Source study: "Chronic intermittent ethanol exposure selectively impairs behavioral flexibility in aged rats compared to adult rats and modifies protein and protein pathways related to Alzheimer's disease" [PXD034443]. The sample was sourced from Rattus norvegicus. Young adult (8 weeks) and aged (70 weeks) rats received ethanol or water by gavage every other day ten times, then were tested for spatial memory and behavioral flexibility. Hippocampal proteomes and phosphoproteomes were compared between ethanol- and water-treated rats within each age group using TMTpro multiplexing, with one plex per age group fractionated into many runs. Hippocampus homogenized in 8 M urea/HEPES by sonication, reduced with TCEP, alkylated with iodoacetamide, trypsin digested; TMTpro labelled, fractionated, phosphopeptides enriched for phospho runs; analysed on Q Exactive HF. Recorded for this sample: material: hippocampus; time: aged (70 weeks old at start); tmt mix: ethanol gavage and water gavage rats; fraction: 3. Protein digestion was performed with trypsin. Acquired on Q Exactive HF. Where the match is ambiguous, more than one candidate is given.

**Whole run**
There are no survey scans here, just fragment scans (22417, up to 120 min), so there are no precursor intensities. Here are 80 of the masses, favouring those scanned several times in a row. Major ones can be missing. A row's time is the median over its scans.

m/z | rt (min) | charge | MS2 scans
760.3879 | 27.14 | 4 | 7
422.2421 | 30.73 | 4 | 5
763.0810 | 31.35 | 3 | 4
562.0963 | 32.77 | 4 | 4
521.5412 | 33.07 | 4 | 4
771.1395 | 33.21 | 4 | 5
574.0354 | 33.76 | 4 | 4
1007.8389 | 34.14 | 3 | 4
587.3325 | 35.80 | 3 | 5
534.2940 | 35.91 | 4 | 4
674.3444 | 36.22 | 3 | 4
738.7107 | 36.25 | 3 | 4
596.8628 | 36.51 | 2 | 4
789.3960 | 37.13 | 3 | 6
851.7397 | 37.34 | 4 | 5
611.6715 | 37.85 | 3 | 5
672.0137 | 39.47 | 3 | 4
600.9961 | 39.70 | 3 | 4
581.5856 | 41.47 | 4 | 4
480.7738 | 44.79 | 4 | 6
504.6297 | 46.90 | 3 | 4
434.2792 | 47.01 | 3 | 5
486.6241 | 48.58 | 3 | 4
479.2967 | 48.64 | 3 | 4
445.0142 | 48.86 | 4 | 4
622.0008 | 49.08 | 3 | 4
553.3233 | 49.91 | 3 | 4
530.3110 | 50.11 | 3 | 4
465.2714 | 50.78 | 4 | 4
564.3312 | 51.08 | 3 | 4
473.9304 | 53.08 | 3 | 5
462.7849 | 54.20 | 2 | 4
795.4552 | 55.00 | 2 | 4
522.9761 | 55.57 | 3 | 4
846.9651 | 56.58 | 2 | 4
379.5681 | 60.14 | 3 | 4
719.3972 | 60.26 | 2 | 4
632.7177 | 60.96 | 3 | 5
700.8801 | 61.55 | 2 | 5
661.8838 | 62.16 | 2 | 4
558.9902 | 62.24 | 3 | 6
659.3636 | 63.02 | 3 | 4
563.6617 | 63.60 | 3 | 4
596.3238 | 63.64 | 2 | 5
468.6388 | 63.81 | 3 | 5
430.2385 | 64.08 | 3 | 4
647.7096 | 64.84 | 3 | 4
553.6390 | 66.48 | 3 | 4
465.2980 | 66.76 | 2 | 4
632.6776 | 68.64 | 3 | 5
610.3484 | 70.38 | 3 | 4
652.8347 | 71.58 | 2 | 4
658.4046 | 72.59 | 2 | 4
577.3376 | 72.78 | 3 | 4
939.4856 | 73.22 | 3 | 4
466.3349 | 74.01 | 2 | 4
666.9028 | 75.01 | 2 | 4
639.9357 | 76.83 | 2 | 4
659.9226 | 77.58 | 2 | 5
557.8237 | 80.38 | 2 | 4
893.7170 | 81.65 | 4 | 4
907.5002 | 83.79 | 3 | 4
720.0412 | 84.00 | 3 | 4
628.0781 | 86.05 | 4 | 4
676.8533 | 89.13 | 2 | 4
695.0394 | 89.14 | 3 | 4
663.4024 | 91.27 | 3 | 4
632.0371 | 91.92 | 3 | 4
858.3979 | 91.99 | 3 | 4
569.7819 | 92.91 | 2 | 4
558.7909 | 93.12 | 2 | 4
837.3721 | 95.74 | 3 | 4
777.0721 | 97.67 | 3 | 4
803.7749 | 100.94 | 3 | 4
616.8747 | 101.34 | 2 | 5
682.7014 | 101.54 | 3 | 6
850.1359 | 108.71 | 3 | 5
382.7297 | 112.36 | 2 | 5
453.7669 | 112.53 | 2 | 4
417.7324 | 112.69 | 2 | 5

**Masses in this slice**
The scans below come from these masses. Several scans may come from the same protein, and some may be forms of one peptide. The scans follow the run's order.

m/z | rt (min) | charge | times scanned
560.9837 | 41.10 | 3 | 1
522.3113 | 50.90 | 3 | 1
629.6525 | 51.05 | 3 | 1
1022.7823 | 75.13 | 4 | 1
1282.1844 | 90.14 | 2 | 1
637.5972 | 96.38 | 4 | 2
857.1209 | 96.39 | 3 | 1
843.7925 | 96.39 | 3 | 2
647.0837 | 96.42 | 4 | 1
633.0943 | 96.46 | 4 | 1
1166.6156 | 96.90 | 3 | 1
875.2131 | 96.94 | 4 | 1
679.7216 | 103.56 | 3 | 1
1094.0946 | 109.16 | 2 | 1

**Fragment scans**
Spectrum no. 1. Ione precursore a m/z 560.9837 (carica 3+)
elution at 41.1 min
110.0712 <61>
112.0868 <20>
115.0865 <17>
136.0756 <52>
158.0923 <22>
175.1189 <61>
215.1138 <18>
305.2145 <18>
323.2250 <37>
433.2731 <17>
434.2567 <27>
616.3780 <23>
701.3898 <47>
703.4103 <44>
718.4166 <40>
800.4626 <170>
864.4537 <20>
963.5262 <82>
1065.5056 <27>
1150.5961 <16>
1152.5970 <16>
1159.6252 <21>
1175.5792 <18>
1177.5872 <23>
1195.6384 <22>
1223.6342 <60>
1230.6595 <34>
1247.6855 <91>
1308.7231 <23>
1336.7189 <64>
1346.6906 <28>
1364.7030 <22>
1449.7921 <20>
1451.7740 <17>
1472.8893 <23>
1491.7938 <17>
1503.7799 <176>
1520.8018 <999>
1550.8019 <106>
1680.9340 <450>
Match: [TMTpro]-EAGRYPSSALLGR
Estimated probability: 0.99
Labelled peaks:
* 112.0868 = R-NH3 immonium
* 136.0756 = Y immonium
* 158.0923 = y1-NH3
* 175.1189 = y1
* 215.1138 = y2-NH3
* 305.2145 = intact tag
* 434.2567 = b1
* 616.3780 = y6
* 701.3898 = b4-NH3
* 703.4103 = y7
* 718.4166 = b4
* 800.4626 = y8
* 864.4537 = b5-NH3
* 963.5262 = y9
* 1152.5970 = b8
* 1159.6252 = y11-NH3
* 1195.6384 = a9
* 1223.6342 = b9
* 1230.6595 = y12-NH3
* 1247.6855 = y12
* 1308.7231 = a10
* 1336.7189 = b10
* 1449.7921 = b11
* 1680.9340 = precursor

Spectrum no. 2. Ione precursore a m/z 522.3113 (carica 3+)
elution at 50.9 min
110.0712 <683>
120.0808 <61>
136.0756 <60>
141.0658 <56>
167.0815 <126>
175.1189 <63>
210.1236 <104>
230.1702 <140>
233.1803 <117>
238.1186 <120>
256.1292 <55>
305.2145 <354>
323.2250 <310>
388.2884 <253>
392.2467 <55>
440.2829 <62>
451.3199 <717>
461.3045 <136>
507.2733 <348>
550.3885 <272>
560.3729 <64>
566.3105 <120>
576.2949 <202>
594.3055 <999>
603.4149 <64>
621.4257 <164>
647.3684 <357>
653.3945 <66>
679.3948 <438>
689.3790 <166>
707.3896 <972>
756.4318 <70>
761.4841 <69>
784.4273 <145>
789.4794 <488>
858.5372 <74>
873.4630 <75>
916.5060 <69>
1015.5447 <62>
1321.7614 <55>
Match: [TMTpro]-SDSLPS[Dehydrated]AAVK[TMTpro]
Estimated probability: 0.90
Labelled peaks:
* 141.0658 = int(S[Dehydrated]A)
* 167.0815 = int(PS[Dehydrated])
* 238.1186 = int(PS[Dehydrated]A)
* 305.2145 = intact tag
* 392.2467 = b1
* 451.3199 = y1
* 507.2733 = b2
* 550.3885 = y2
* 566.3105 = a3
* 576.2949 = b3-H2O
* 594.3055 = b3
* 603.4149 = y3-H2O
* 621.4257 = y3
* 679.3948 = a4
* 689.3790 = b4-H2O
* 707.3896 = b4
* 761.4841 = y5
* 858.5372 = y6
* 873.4630 = b6
* 1015.5447 = b8

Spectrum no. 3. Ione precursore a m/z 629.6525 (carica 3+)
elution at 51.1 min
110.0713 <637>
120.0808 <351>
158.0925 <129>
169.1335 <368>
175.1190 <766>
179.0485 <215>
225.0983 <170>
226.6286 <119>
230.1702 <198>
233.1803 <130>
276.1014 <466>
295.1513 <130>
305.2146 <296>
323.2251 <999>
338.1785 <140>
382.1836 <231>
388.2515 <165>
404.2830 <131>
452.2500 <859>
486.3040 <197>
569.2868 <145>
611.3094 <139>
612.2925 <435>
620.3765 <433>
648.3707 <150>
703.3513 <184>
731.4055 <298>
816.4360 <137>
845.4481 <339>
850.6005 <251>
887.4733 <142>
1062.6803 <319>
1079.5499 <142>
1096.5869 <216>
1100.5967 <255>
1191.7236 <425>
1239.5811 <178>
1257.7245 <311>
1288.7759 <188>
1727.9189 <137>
Match: [TMTpro]-M[Oxidation]PVC[Carbamidomethyl]SFNGSTPITR
Estimated probability: 0.99
Labelled peaks:
* 120.0808 = F immonium
* 158.0925 = y1-NH3
* 175.1190 = y1
* 305.2146 = intact tag
* 452.2500 = b1
* 486.3040 = y4
* 620.3765 = a3
* 648.3707 = b3
* 731.4055 = y7
* 845.4481 = y8
* 1079.5499 = y10
* 1239.5811 = y11

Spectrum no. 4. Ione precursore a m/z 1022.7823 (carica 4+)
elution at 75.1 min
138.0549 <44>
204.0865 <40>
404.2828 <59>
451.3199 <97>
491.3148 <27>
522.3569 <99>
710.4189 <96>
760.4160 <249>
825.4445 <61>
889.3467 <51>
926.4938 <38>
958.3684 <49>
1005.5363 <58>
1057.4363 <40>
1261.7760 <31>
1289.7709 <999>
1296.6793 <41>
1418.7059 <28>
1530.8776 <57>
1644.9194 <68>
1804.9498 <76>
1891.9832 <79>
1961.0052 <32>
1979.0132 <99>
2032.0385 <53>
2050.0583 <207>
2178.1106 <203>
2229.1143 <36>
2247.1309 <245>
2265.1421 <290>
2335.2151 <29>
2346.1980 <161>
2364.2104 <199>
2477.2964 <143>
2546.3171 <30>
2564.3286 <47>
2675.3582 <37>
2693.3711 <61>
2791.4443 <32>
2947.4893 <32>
Match: [TMTpro]-VSGPDPK[TMTpro]PGSNC[Carbamidomethyl]SSAQSVLSEVSSVPTN[Deamidated]GMAK[TMTpro]
Estimated probability: 0.99
Labelled peaks:
* 404.2828 = b1
* 451.3199 = y1
* 491.3148 = b2
* 522.3569 = y2
* 710.4189 = y4
* 760.4160 = b5
* 825.4445 = y5
* 926.4938 = y6
* 1005.5363 = y7-H2O
* 1261.7760 = a7
* 1289.7709 = b7
* 1296.6793 = y10
* 1530.8776 = b10
* 1644.9194 = b11
* 1804.9498 = b12
* 1891.9832 = b13
* 1961.0052 = b14-H2O
* 1979.0132 = b14
* 2032.0385 = b15-H2O
* 2050.0583 = b15
* 2178.1106 = b16
* 2247.1309 = b17-H2O
* 2265.1421 = b17
* 2346.1980 = b18-H2O
* 2364.2104 = b18
* 2477.2964 = b19
* 2546.3171 = b20-H2O
* 2564.3286 = b20
* 2675.3582 = b21-H2O
* 2693.3711 = b21

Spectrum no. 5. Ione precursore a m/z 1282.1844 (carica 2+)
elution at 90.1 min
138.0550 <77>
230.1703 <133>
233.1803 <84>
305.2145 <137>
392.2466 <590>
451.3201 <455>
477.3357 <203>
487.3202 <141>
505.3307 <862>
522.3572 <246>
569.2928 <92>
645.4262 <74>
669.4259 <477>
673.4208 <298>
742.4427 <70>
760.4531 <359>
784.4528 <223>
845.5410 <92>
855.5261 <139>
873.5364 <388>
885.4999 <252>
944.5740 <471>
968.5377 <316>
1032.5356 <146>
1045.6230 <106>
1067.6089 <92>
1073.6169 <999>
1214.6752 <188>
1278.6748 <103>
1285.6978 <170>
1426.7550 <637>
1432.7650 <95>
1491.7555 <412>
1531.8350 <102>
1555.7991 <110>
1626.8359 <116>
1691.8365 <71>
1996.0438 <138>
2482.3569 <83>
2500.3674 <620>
Match: [TMTpro]-SLPASLAEPDFVM[Oxidation]TDFAK[TMTpro]
Estimated probability: 0.99
Labelled peaks:
* 305.2145 = intact tag
* 392.2466 = b1
* 451.3201 = y1
* 477.3357 = a2
* 487.3202 = b2-H2O
* 505.3307 = b2
* 522.3572 = y2
* 569.2928 = int(PASLAE)
* 645.4262 = a4
* 669.4259 = y3
* 673.4208 = b4
* 742.4427 = b5-H2O
* 760.4531 = b5
* 784.4528 = y4
* 845.5410 = a6
* 855.5261 = b6-H2O
* 873.5364 = b6
* 885.4999 = y5
* 944.5740 = b7
* 968.5377 = y6-CH4SO
* 1032.5356 = y6
* 1045.6230 = a8
* 1067.6089 = y7-CH4SO
* 1073.6169 = b8
* 1214.6752 = y8-CH4SO
* 1278.6748 = y8
* 1285.6978 = b10
* 1426.7550 = y10-CH4SO
* 1432.7650 = b11
* 1531.8350 = b12
* 1555.7991 = y11-CH4SO
* 1626.8359 = y12-CH4SO

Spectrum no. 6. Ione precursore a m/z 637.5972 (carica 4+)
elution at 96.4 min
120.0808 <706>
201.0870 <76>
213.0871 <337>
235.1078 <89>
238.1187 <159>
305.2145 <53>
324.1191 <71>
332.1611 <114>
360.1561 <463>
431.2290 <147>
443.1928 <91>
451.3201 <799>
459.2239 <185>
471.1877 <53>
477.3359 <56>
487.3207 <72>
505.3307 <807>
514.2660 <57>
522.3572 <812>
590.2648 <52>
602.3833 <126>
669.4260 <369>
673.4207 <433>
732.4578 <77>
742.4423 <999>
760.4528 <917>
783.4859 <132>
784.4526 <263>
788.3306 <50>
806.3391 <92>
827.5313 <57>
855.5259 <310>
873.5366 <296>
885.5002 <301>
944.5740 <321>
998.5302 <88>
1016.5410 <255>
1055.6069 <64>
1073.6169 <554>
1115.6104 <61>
Against scan 5, this peptide measures about 15.99 Da lighter. Recurring here: scan 5's b6, b7, b8, y1, y2, y3, y4 and y5. Moved by the same mass: that scan's y6 to 1016.5410.
Match: [TMTpro]-SLPASLAEPDFVMTDFAK[TMTpro]
Estimated probability: 0.99
Labelled peaks:
* 120.0808 = F immonium
* 201.0870 = int(AE)
* 213.0871 = int(PD)
* 305.2145 = intact tag
* 332.1611 = int(VMT)
* 360.1561 = int(PDF)
* 451.3201 = y1
* 459.2239 = int(PDFV)
* 477.3359 = a2
* 487.3207 = b2-H2O
* 505.3307 = b2
* 522.3572 = y2
* 590.2648 = int(PDFVM)
* 602.3833 = b3
* 669.4260 = y3
* 673.4207 = b4
* 732.4578 = a5
* 742.4423 = b5-H2O
* 760.4528 = b5
* 784.4526 = y4
* 855.5259 = b6-H2O
* 873.5366 = b6
* 885.5002 = y5
* 944.5740 = b7
* 998.5302 = y6-H2O
* 1016.5410 = y6
* 1055.6069 = b8-H2O
* 1073.6169 = b8
* 1115.6104 = y7

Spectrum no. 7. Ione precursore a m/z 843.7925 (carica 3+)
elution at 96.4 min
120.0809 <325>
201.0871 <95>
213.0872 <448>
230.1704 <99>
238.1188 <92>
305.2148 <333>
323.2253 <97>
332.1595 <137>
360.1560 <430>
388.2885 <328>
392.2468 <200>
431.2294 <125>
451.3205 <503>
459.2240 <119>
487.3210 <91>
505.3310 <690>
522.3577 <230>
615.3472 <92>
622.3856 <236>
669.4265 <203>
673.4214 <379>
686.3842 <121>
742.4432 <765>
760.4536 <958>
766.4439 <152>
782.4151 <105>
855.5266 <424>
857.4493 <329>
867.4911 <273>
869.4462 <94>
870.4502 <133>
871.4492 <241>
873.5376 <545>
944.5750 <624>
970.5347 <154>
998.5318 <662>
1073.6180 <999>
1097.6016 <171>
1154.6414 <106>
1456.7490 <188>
Relative to scan 6, this peptide measures about 18.00 Da lighter. The peaks in common include that scan's b4, b5, b6, b7, b8, y1, y2 and y3. Moved by the same mass: that scan's y4 to 766.4439, y5 to 867.4911, y6 to 998.5318, y7 to 1097.6016.
Match: [TMTpro]-SLPASLAEPDFVMTD[Dehydrated]FAK[TMTpro]
Estimated probability: 0.85
Lower-ranked matches: [TMTpro]-SLPASLAEPDFVMT[Dehydrated]DFAK[TMTpro] (confidence 0.05)
The site of the modification is ambiguous.
Labelled peaks for the first candidate:
* 120.0809 = F immonium
* 201.0871 = int(AE)
* 213.0872 = int(PD)
* 305.2148 = intact tag
* 360.1560 = int(PDF)
* 392.2468 = b1
* 451.3205 = y1
* 459.2240 = int(PDFV)
* 487.3210 = b2-H2O
* 505.3310 = b2
* 522.3577 = y2
* 669.4265 = y3
* 673.4214 = b4
* 742.4432 = b5-H2O
* 760.4536 = b5
* 766.4439 = y4
* 855.5266 = b6-H2O
* 867.4911 = y5
* 873.5376 = b6
* 944.5750 = b7
* 998.5318 = y6
* 1073.6180 = b8
* 1097.6016 = y7
* 1456.7490 = y10

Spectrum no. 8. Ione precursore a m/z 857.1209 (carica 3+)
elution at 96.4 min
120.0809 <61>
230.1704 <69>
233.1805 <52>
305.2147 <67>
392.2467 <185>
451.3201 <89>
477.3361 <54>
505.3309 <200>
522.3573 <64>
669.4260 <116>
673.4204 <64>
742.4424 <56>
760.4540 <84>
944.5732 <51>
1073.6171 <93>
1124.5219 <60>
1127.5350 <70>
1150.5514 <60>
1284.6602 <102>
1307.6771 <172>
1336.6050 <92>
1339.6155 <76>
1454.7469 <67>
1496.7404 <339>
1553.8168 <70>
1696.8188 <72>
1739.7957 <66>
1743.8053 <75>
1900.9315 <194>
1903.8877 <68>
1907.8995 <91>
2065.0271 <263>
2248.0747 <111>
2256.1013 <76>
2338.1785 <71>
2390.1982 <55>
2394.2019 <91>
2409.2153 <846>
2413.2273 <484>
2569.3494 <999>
Against scan 6, the neutral mass is about 21.98 Da heavier. Recurring here: that scan's b2, b4, b5, b7, b8, y1, y2 and y3.
Match: [TMTpro]-SLPASLAEPDFVMTDFAK[TMTpro] and a sodium ion in place of a proton (+21.982 Da), position not fixed by the fragments
Estimated probability: 0.90
Labelled peaks:
* 120.0809 = F immonium
* 305.2147 = intact tag
* 392.2467 = b1
* 451.3201 = y1
* 477.3361 = a2
* 505.3309 = b2
* 522.3573 = y2
* 669.4260 = y3
* 673.4204 = b4
* 742.4424 = b5-H2O
* 760.4540 = b5
* 944.5732 = b7
* 1073.6171 = b8
* 1307.6771 = b10
* 1454.7469 = b11
* 1496.7404 = y10
* 1553.8168 = b12
* 1696.8188 = y12
* 1900.9315 = b15
* 2065.0271 = y16
* 2569.3494 = precursor

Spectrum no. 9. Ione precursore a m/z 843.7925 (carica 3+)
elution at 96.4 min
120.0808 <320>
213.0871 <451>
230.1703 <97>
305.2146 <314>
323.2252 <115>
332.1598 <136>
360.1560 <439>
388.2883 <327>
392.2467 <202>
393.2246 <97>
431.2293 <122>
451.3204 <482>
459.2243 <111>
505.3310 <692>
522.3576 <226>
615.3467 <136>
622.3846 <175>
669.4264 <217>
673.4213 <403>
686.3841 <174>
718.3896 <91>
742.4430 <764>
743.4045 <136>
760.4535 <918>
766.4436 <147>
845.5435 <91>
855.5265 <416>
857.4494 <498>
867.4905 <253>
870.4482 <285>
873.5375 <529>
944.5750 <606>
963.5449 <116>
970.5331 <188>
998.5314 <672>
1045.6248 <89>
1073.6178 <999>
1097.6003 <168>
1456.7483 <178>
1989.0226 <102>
The same precursor as scan 7 and at about the same time. Shared peaks include scan 7's y1, y2, y3, y4, y5, y6, y7 and y10.
Match: [TMTpro]-SLPASLAEPDFVMTD[Dehydrated]FAK[TMTpro]
Estimated probability: 0.85
Lower-ranked matches: [TMTpro]-SLPASLAEPDFVMT[Dehydrated]DFAK[TMTpro] (confidence 0.05)
The site of the modification is ambiguous.
Labelled peaks for the first candidate:
* 120.0808 = F immonium
* 213.0871 = int(PD)
* 305.2146 = intact tag
* 360.1560 = int(PDF)
* 392.2467 = b1
* 451.3204 = y1
* 459.2243 = int(PDFV)
* 505.3310 = b2
* 522.3576 = y2
* 669.4264 = y3
* 673.4213 = b4
* 742.4430 = b5-H2O
* 760.4535 = b5
* 766.4436 = y4
* 845.5435 = a6
* 855.5265 = b6-H2O
* 867.4905 = y5
* 873.5375 = b6
* 944.5750 = b7
* 998.5314 = y6
* 1045.6248 = a8
* 1073.6178 = b8
* 1097.6003 = y7
* 1456.7483 = y10

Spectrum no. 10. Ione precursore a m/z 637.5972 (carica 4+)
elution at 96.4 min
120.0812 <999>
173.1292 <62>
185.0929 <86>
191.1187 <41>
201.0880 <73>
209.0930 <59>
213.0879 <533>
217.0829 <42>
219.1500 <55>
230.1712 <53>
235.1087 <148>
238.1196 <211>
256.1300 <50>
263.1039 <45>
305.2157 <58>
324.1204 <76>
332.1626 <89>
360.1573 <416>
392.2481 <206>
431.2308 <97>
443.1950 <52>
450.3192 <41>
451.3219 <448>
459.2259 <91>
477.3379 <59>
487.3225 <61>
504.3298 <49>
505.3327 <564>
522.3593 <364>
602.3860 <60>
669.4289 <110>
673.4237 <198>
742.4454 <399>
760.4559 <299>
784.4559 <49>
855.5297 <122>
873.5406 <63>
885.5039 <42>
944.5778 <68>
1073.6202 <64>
The same precursor as scan 6 and at about the same time. Recurring here: that scan's b6, b7, b8, y1, y2, y3, y4 and y5.
Match: [TMTpro]-SLPASLAEPDFVMTDFAK[TMTpro]
Estimated probability: 0.99
Labelled peaks:
* 120.0812 = F immonium
* 185.0929 = int(PD-CO)
* 201.0880 = int(AE)
* 213.0879 = int(PD)
* 217.0829 = int(TD)
* 235.1087 = int(DF-CO)
* 238.1196 = int(PAS-H2O)
* 256.1300 = int(PAS)
* 263.1039 = int(DF)
* 305.2157 = intact tag
* 332.1626 = int(VMT)
* 360.1573 = int(PDF)
* 392.2481 = b1
* 451.3219 = y1
* 459.2259 = int(PDFV)
* 477.3379 = a2
* 487.3225 = b2-H2O
* 505.3327 = b2
* 522.3593 = y2
* 602.3860 = b3
* 669.4289 = y3
* 673.4237 = b4
* 742.4454 = b5-H2O
* 760.4559 = b5
* 784.4559 = y4
* 855.5297 = b6-H2O
* 873.5406 = b6
* 885.5039 = y5
* 944.5778 = b7
* 1073.6202 = b8

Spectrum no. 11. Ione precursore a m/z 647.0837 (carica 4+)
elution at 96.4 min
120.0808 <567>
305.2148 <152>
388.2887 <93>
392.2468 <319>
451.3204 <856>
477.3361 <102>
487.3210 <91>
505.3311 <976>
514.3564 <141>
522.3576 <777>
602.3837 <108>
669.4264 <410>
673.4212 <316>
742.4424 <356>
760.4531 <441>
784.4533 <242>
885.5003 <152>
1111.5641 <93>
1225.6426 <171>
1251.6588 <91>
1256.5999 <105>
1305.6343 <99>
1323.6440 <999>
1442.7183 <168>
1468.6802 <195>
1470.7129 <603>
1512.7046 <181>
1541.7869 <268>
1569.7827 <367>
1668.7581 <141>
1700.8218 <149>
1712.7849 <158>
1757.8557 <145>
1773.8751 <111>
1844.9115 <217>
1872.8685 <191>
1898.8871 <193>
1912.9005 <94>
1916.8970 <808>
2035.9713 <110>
Compared with scan 6, this peptide measures about 37.95 Da heavier. Shared peaks include that scan's b3, b4, b5, y1, y2, y3, y4 and y5.
Match: [TMTpro]-SLPASLAEPDFVMTDFAK[TMTpro] plus a calcium ion in place of two protons (+37.947 Da), site not determined
Estimated probability: 0.90
Labelled peaks:
* 120.0808 = F immonium
* 305.2148 = intact tag
* 392.2468 = b1
* 451.3204 = y1
* 477.3361 = a2
* 487.3210 = b2-H2O
* 505.3311 = b2
* 522.3576 = y2
* 602.3837 = b3
* 669.4264 = y3
* 673.4212 = b4
* 742.4424 = b5-H2O
* 760.4531 = b5
* 784.4533 = y4
* 885.5003 = y5
* 1305.6343 = b10-H2O
* 1323.6440 = b10
* 1442.7183 = a11
* 1470.7129 = b11
* 1512.7046 = y10
* 1541.7869 = a12
* 1569.7827 = b12
* 1700.8218 = b13
* 1712.7849 = y12
* 1898.8871 = b15-H2O
* 1912.9005 = y14
* 1916.8970 = b15

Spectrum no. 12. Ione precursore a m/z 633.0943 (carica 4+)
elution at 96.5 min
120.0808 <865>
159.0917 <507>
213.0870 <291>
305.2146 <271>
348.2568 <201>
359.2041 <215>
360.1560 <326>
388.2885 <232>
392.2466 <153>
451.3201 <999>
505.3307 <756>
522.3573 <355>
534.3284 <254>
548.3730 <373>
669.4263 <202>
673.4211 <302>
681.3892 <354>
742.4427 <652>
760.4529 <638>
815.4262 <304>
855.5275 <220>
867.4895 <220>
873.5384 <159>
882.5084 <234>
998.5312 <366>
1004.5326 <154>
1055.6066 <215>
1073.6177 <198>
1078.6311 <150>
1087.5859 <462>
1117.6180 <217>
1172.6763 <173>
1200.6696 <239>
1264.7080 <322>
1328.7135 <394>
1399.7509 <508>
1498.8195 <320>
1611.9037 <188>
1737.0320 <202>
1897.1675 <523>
Same neutral mass as scan 7, at another charge and at about the same time. A modification may sit on another residue here, which would move the fragments between the two sites. The peaks in common include scan 7's b5, b6, b8, y1, y2, y3, y5 and y6.
Match: [TMTpro]-SLPASLAEPDFVMT[Dehydrated]DFAK[TMTpro]
Estimated probability: 0.60
Lower-ranked matches: [TMTpro]-SLPASLAEPDFVMTD[Dehydrated]FAK[TMTpro] (confidence 0.30)
The site of the modification is ambiguous.
Labelled peaks for the first candidate:
* 120.0808 = F immonium
* 213.0870 = int(PD)
* 305.2146 = intact tag
* 360.1560 = int(PDF)
* 392.2466 = b1
* 451.3201 = y1
* 505.3307 = b2
* 522.3573 = y2
* 669.4263 = y3
* 673.4211 = b4
* 742.4427 = b5-H2O
* 760.4529 = b5
* 855.5275 = b6-H2O
* 867.4895 = y5
* 873.5384 = b6
* 998.5312 = y6
* 1055.6066 = b8-H2O
* 1073.6177 = b8

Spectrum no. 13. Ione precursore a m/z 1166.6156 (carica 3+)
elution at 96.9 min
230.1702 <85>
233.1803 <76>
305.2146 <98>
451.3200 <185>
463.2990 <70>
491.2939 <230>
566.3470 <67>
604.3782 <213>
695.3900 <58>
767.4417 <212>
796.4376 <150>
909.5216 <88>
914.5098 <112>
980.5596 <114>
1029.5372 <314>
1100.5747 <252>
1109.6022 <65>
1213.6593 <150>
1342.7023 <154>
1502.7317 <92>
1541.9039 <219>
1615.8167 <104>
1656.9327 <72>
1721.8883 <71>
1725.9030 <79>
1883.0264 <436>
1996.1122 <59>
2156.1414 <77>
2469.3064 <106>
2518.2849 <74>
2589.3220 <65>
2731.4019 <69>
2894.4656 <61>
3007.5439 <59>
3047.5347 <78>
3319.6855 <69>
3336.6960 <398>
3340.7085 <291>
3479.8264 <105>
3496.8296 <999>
Match: [TMTpro]-WLYFDALEC[Carbamidomethyl]LPEDK[TMTpro]EALTEDK[TMTpro]
Estimated probability: 0.99
Labelled peaks:
* 305.2146 = intact tag
* 451.3200 = y1
* 463.2990 = a1
* 491.2939 = b1
* 566.3470 = y2
* 604.3782 = b2
* 695.3900 = y3
* 767.4417 = b3
* 796.4376 = y4
* 909.5216 = y5
* 914.5098 = b4
* 980.5596 = y6
* 1029.5372 = b5
* 1100.5747 = b6
* 1109.6022 = y7
* 1213.6593 = b7
* 1342.7023 = b8
* 1502.7317 = b9
* 1541.9039 = y8
* 1615.8167 = b10
* 1656.9327 = y9
* 1883.0264 = y11
* 1996.1122 = y12
* 2156.1414 = y13
* 2469.3064 = y16
* 2518.2849 = b15
* 2589.3220 = b16
* 2731.4019 = y18
* 2894.4656 = y19
* 3007.5439 = y20
* 3047.5347 = b20

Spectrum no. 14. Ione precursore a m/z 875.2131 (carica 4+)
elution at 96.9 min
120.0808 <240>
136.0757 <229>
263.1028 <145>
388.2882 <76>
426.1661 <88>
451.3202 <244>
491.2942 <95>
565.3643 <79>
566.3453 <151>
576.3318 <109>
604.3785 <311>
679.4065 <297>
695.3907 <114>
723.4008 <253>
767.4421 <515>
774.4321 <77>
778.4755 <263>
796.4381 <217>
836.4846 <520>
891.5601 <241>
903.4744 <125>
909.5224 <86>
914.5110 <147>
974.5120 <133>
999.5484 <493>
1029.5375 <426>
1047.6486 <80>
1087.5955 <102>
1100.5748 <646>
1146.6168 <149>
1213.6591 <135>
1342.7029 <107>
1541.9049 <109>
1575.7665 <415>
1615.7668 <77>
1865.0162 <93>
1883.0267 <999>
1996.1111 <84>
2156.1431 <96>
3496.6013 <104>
Same neutral mass as scan 13, in a different charge state and at about the same time. The peaks in common include scan 13's y2, y3, y4, y5, y8, y11, y12 and y13.
Match: [TMTpro]-WLYFDALEC[Carbamidomethyl]LPEDK[TMTpro]EALTEDK[TMTpro]
Estimated probability: 0.99
Labelled peaks:
* 120.0808 = F immonium
* 136.0757 = Y immonium
* 263.1028 = int(FD)
* 426.1661 = int(YFD)
* 451.3202 = y1
* 491.2942 = b1
* 566.3453 = y2
* 604.3785 = b2
* 695.3907 = y3
* 767.4421 = b3
* 774.4321 = int(PEDK[TMTpro])
* 796.4381 = y4
* 903.4744 = int(PEDK[TMTpro]E)
* 909.5224 = y5
* 914.5110 = b4
* 974.5120 = int(PEDK[TMTpro]EA)
* 1029.5375 = b5
* 1100.5748 = b6
* 1213.6591 = b7
* 1342.7029 = b8
* 1541.9049 = y8
* 1865.0162 = y11-H2O
* 1883.0267 = y11
* 1996.1111 = y12
* 2156.1431 = y13

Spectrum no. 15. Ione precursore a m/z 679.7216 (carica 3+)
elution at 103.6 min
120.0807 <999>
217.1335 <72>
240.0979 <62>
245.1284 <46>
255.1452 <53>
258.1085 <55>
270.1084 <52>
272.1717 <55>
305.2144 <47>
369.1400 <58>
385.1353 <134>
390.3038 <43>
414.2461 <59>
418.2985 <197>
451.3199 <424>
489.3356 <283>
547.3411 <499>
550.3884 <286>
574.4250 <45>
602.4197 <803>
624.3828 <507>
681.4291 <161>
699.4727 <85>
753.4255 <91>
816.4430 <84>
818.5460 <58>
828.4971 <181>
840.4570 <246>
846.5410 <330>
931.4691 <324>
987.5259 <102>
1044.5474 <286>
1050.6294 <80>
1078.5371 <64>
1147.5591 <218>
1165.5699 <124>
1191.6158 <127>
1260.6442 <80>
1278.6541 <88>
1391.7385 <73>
Match: [TMTpro]-LALPFFGFSEPLAAPR
Estimated probability: 0.99
Labelled peaks:
* 120.0807 = F immonium
* 217.1335 = int(PF-CO)
* 245.1284 = int(PF)
* 255.1452 = y2-NH3
* 272.1717 = y2
* 305.2144 = intact tag
* 390.3038 = a1
* 414.2461 = y4
* 418.2985 = b1
* 489.3356 = b2
* 574.4250 = a3
* 602.4197 = b3
* 624.3828 = y6
* 699.4727 = b4
* 753.4255 = y7
* 818.5460 = a5
* 840.4570 = y8
* 846.5410 = b5
* 987.5259 = y9
* 1044.5474 = y10
* 1050.6294 = b7
* 1191.6158 = y11

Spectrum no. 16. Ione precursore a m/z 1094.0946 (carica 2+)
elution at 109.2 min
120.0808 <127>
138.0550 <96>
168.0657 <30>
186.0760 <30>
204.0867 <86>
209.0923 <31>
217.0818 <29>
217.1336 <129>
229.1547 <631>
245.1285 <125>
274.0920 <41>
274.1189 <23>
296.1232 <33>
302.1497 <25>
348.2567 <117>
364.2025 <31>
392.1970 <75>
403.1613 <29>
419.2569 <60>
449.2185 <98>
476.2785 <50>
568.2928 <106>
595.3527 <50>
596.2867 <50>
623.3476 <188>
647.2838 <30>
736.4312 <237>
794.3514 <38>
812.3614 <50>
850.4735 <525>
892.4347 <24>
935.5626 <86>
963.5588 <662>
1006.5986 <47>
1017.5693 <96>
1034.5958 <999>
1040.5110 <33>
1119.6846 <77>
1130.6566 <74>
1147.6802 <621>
Match: [TMTpro]-NGFLNLALPFFGFSEPL
Estimated probability: 0.99
Labelled peaks:
* 120.0808 = F immonium
* 217.0818 = int(SE)
* 217.1336 = int(PF-CO)
* 229.1547 = y2
* 245.1285 = int(PF)
* 392.1970 = int(PFF)
* 419.2569 = b1
* 449.2185 = int(PFFG)
* 476.2785 = b2
* 595.3527 = a3
* 596.2867 = int(PFFGF)
* 623.3476 = b3
* 736.4312 = b4
* 850.4735 = b5
* 935.5626 = a6
* 963.5588 = b6
* 1006.5986 = a7
* 1017.5693 = b7-NH3
* 1034.5958 = b7
* 1040.5110 = y9
* 1119.6846 = a8
* 1130.6566 = b8-NH3
* 1147.6802 = b8

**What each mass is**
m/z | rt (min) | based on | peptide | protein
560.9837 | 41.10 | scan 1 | [TMTpro]-EAGRYPSSALLGR | Rtn3
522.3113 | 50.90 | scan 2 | [TMTpro]-SDSLPS[Dehydrated]AAVK[TMTpro] | Rtn3
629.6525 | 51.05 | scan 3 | [TMTpro]-M[Oxidation]PVC[Carbamidomethyl]SFNGSTPITR | Rtn3
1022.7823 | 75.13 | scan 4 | [TMTpro]-VSGPDPK[TMTpro]PGSNC[Carbamidomethyl]SSAQSVLSEVSSVPTN[Deamidated]GMAK[TMTpro] | Uba1
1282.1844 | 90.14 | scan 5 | [TMTpro]-SLPASLAEPDFVM[Oxidation]TDFAK[TMTpro] | Uba1
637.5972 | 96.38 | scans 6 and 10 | [TMTpro]-SLPASLAEPDFVMTDFAK[TMTpro] | Uba1
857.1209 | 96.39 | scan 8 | [TMTpro]-SLPASLAEPDFVMTDFAK[TMTpro], carrying a sodium ion in place of a proton (+21.982 Da) at an undetermined site | Uba1
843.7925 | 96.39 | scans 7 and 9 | [TMTpro]-SLPASLAEPDFVMTD[Dehydrated]FAK[TMTpro] (site uncertain) | Uba1
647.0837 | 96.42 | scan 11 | [TMTpro]-SLPASLAEPDFVMTDFAK[TMTpro] plus a calcium ion in place of two protons (+37.947 Da), site not determined | Uba1
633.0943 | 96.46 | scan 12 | [TMTpro]-SLPASLAEPDFVMT[Dehydrated]DFAK[TMTpro] (site uncertain) | Uba1
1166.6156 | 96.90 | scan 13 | [TMTpro]-WLYFDALEC[Carbamidomethyl]LPEDK[TMTpro]EALTEDK[TMTpro] | Uba1
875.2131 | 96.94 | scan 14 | [TMTpro]-WLYFDALEC[Carbamidomethyl]LPEDK[TMTpro]EALTEDK[TMTpro] | Uba1
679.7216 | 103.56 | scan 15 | [TMTpro]-LALPFFGFSEPLAAPR | Uba1
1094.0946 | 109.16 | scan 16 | [TMTpro]-NGFLNLALPFFGFSEPL | Uba1

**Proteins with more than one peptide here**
- Scans 1, 2 and 3: 3 peptides of Reticulon-3 (Rtn3, Q6RJR6). These scans cover residues 267-279, 352-365 and 462-471 of its 940 residues.
- Scans 4, 5, 6, 7, 8, 9, 10, 11, 12, 13, 14, 15 and 16: 5 peptides of Ubiquitin-like modifier-activating enzyme 1 (Uba1, Q5U300). These scans cover residues 12-43, 305-322, 423-443 and 924-944 of its 1058 residues.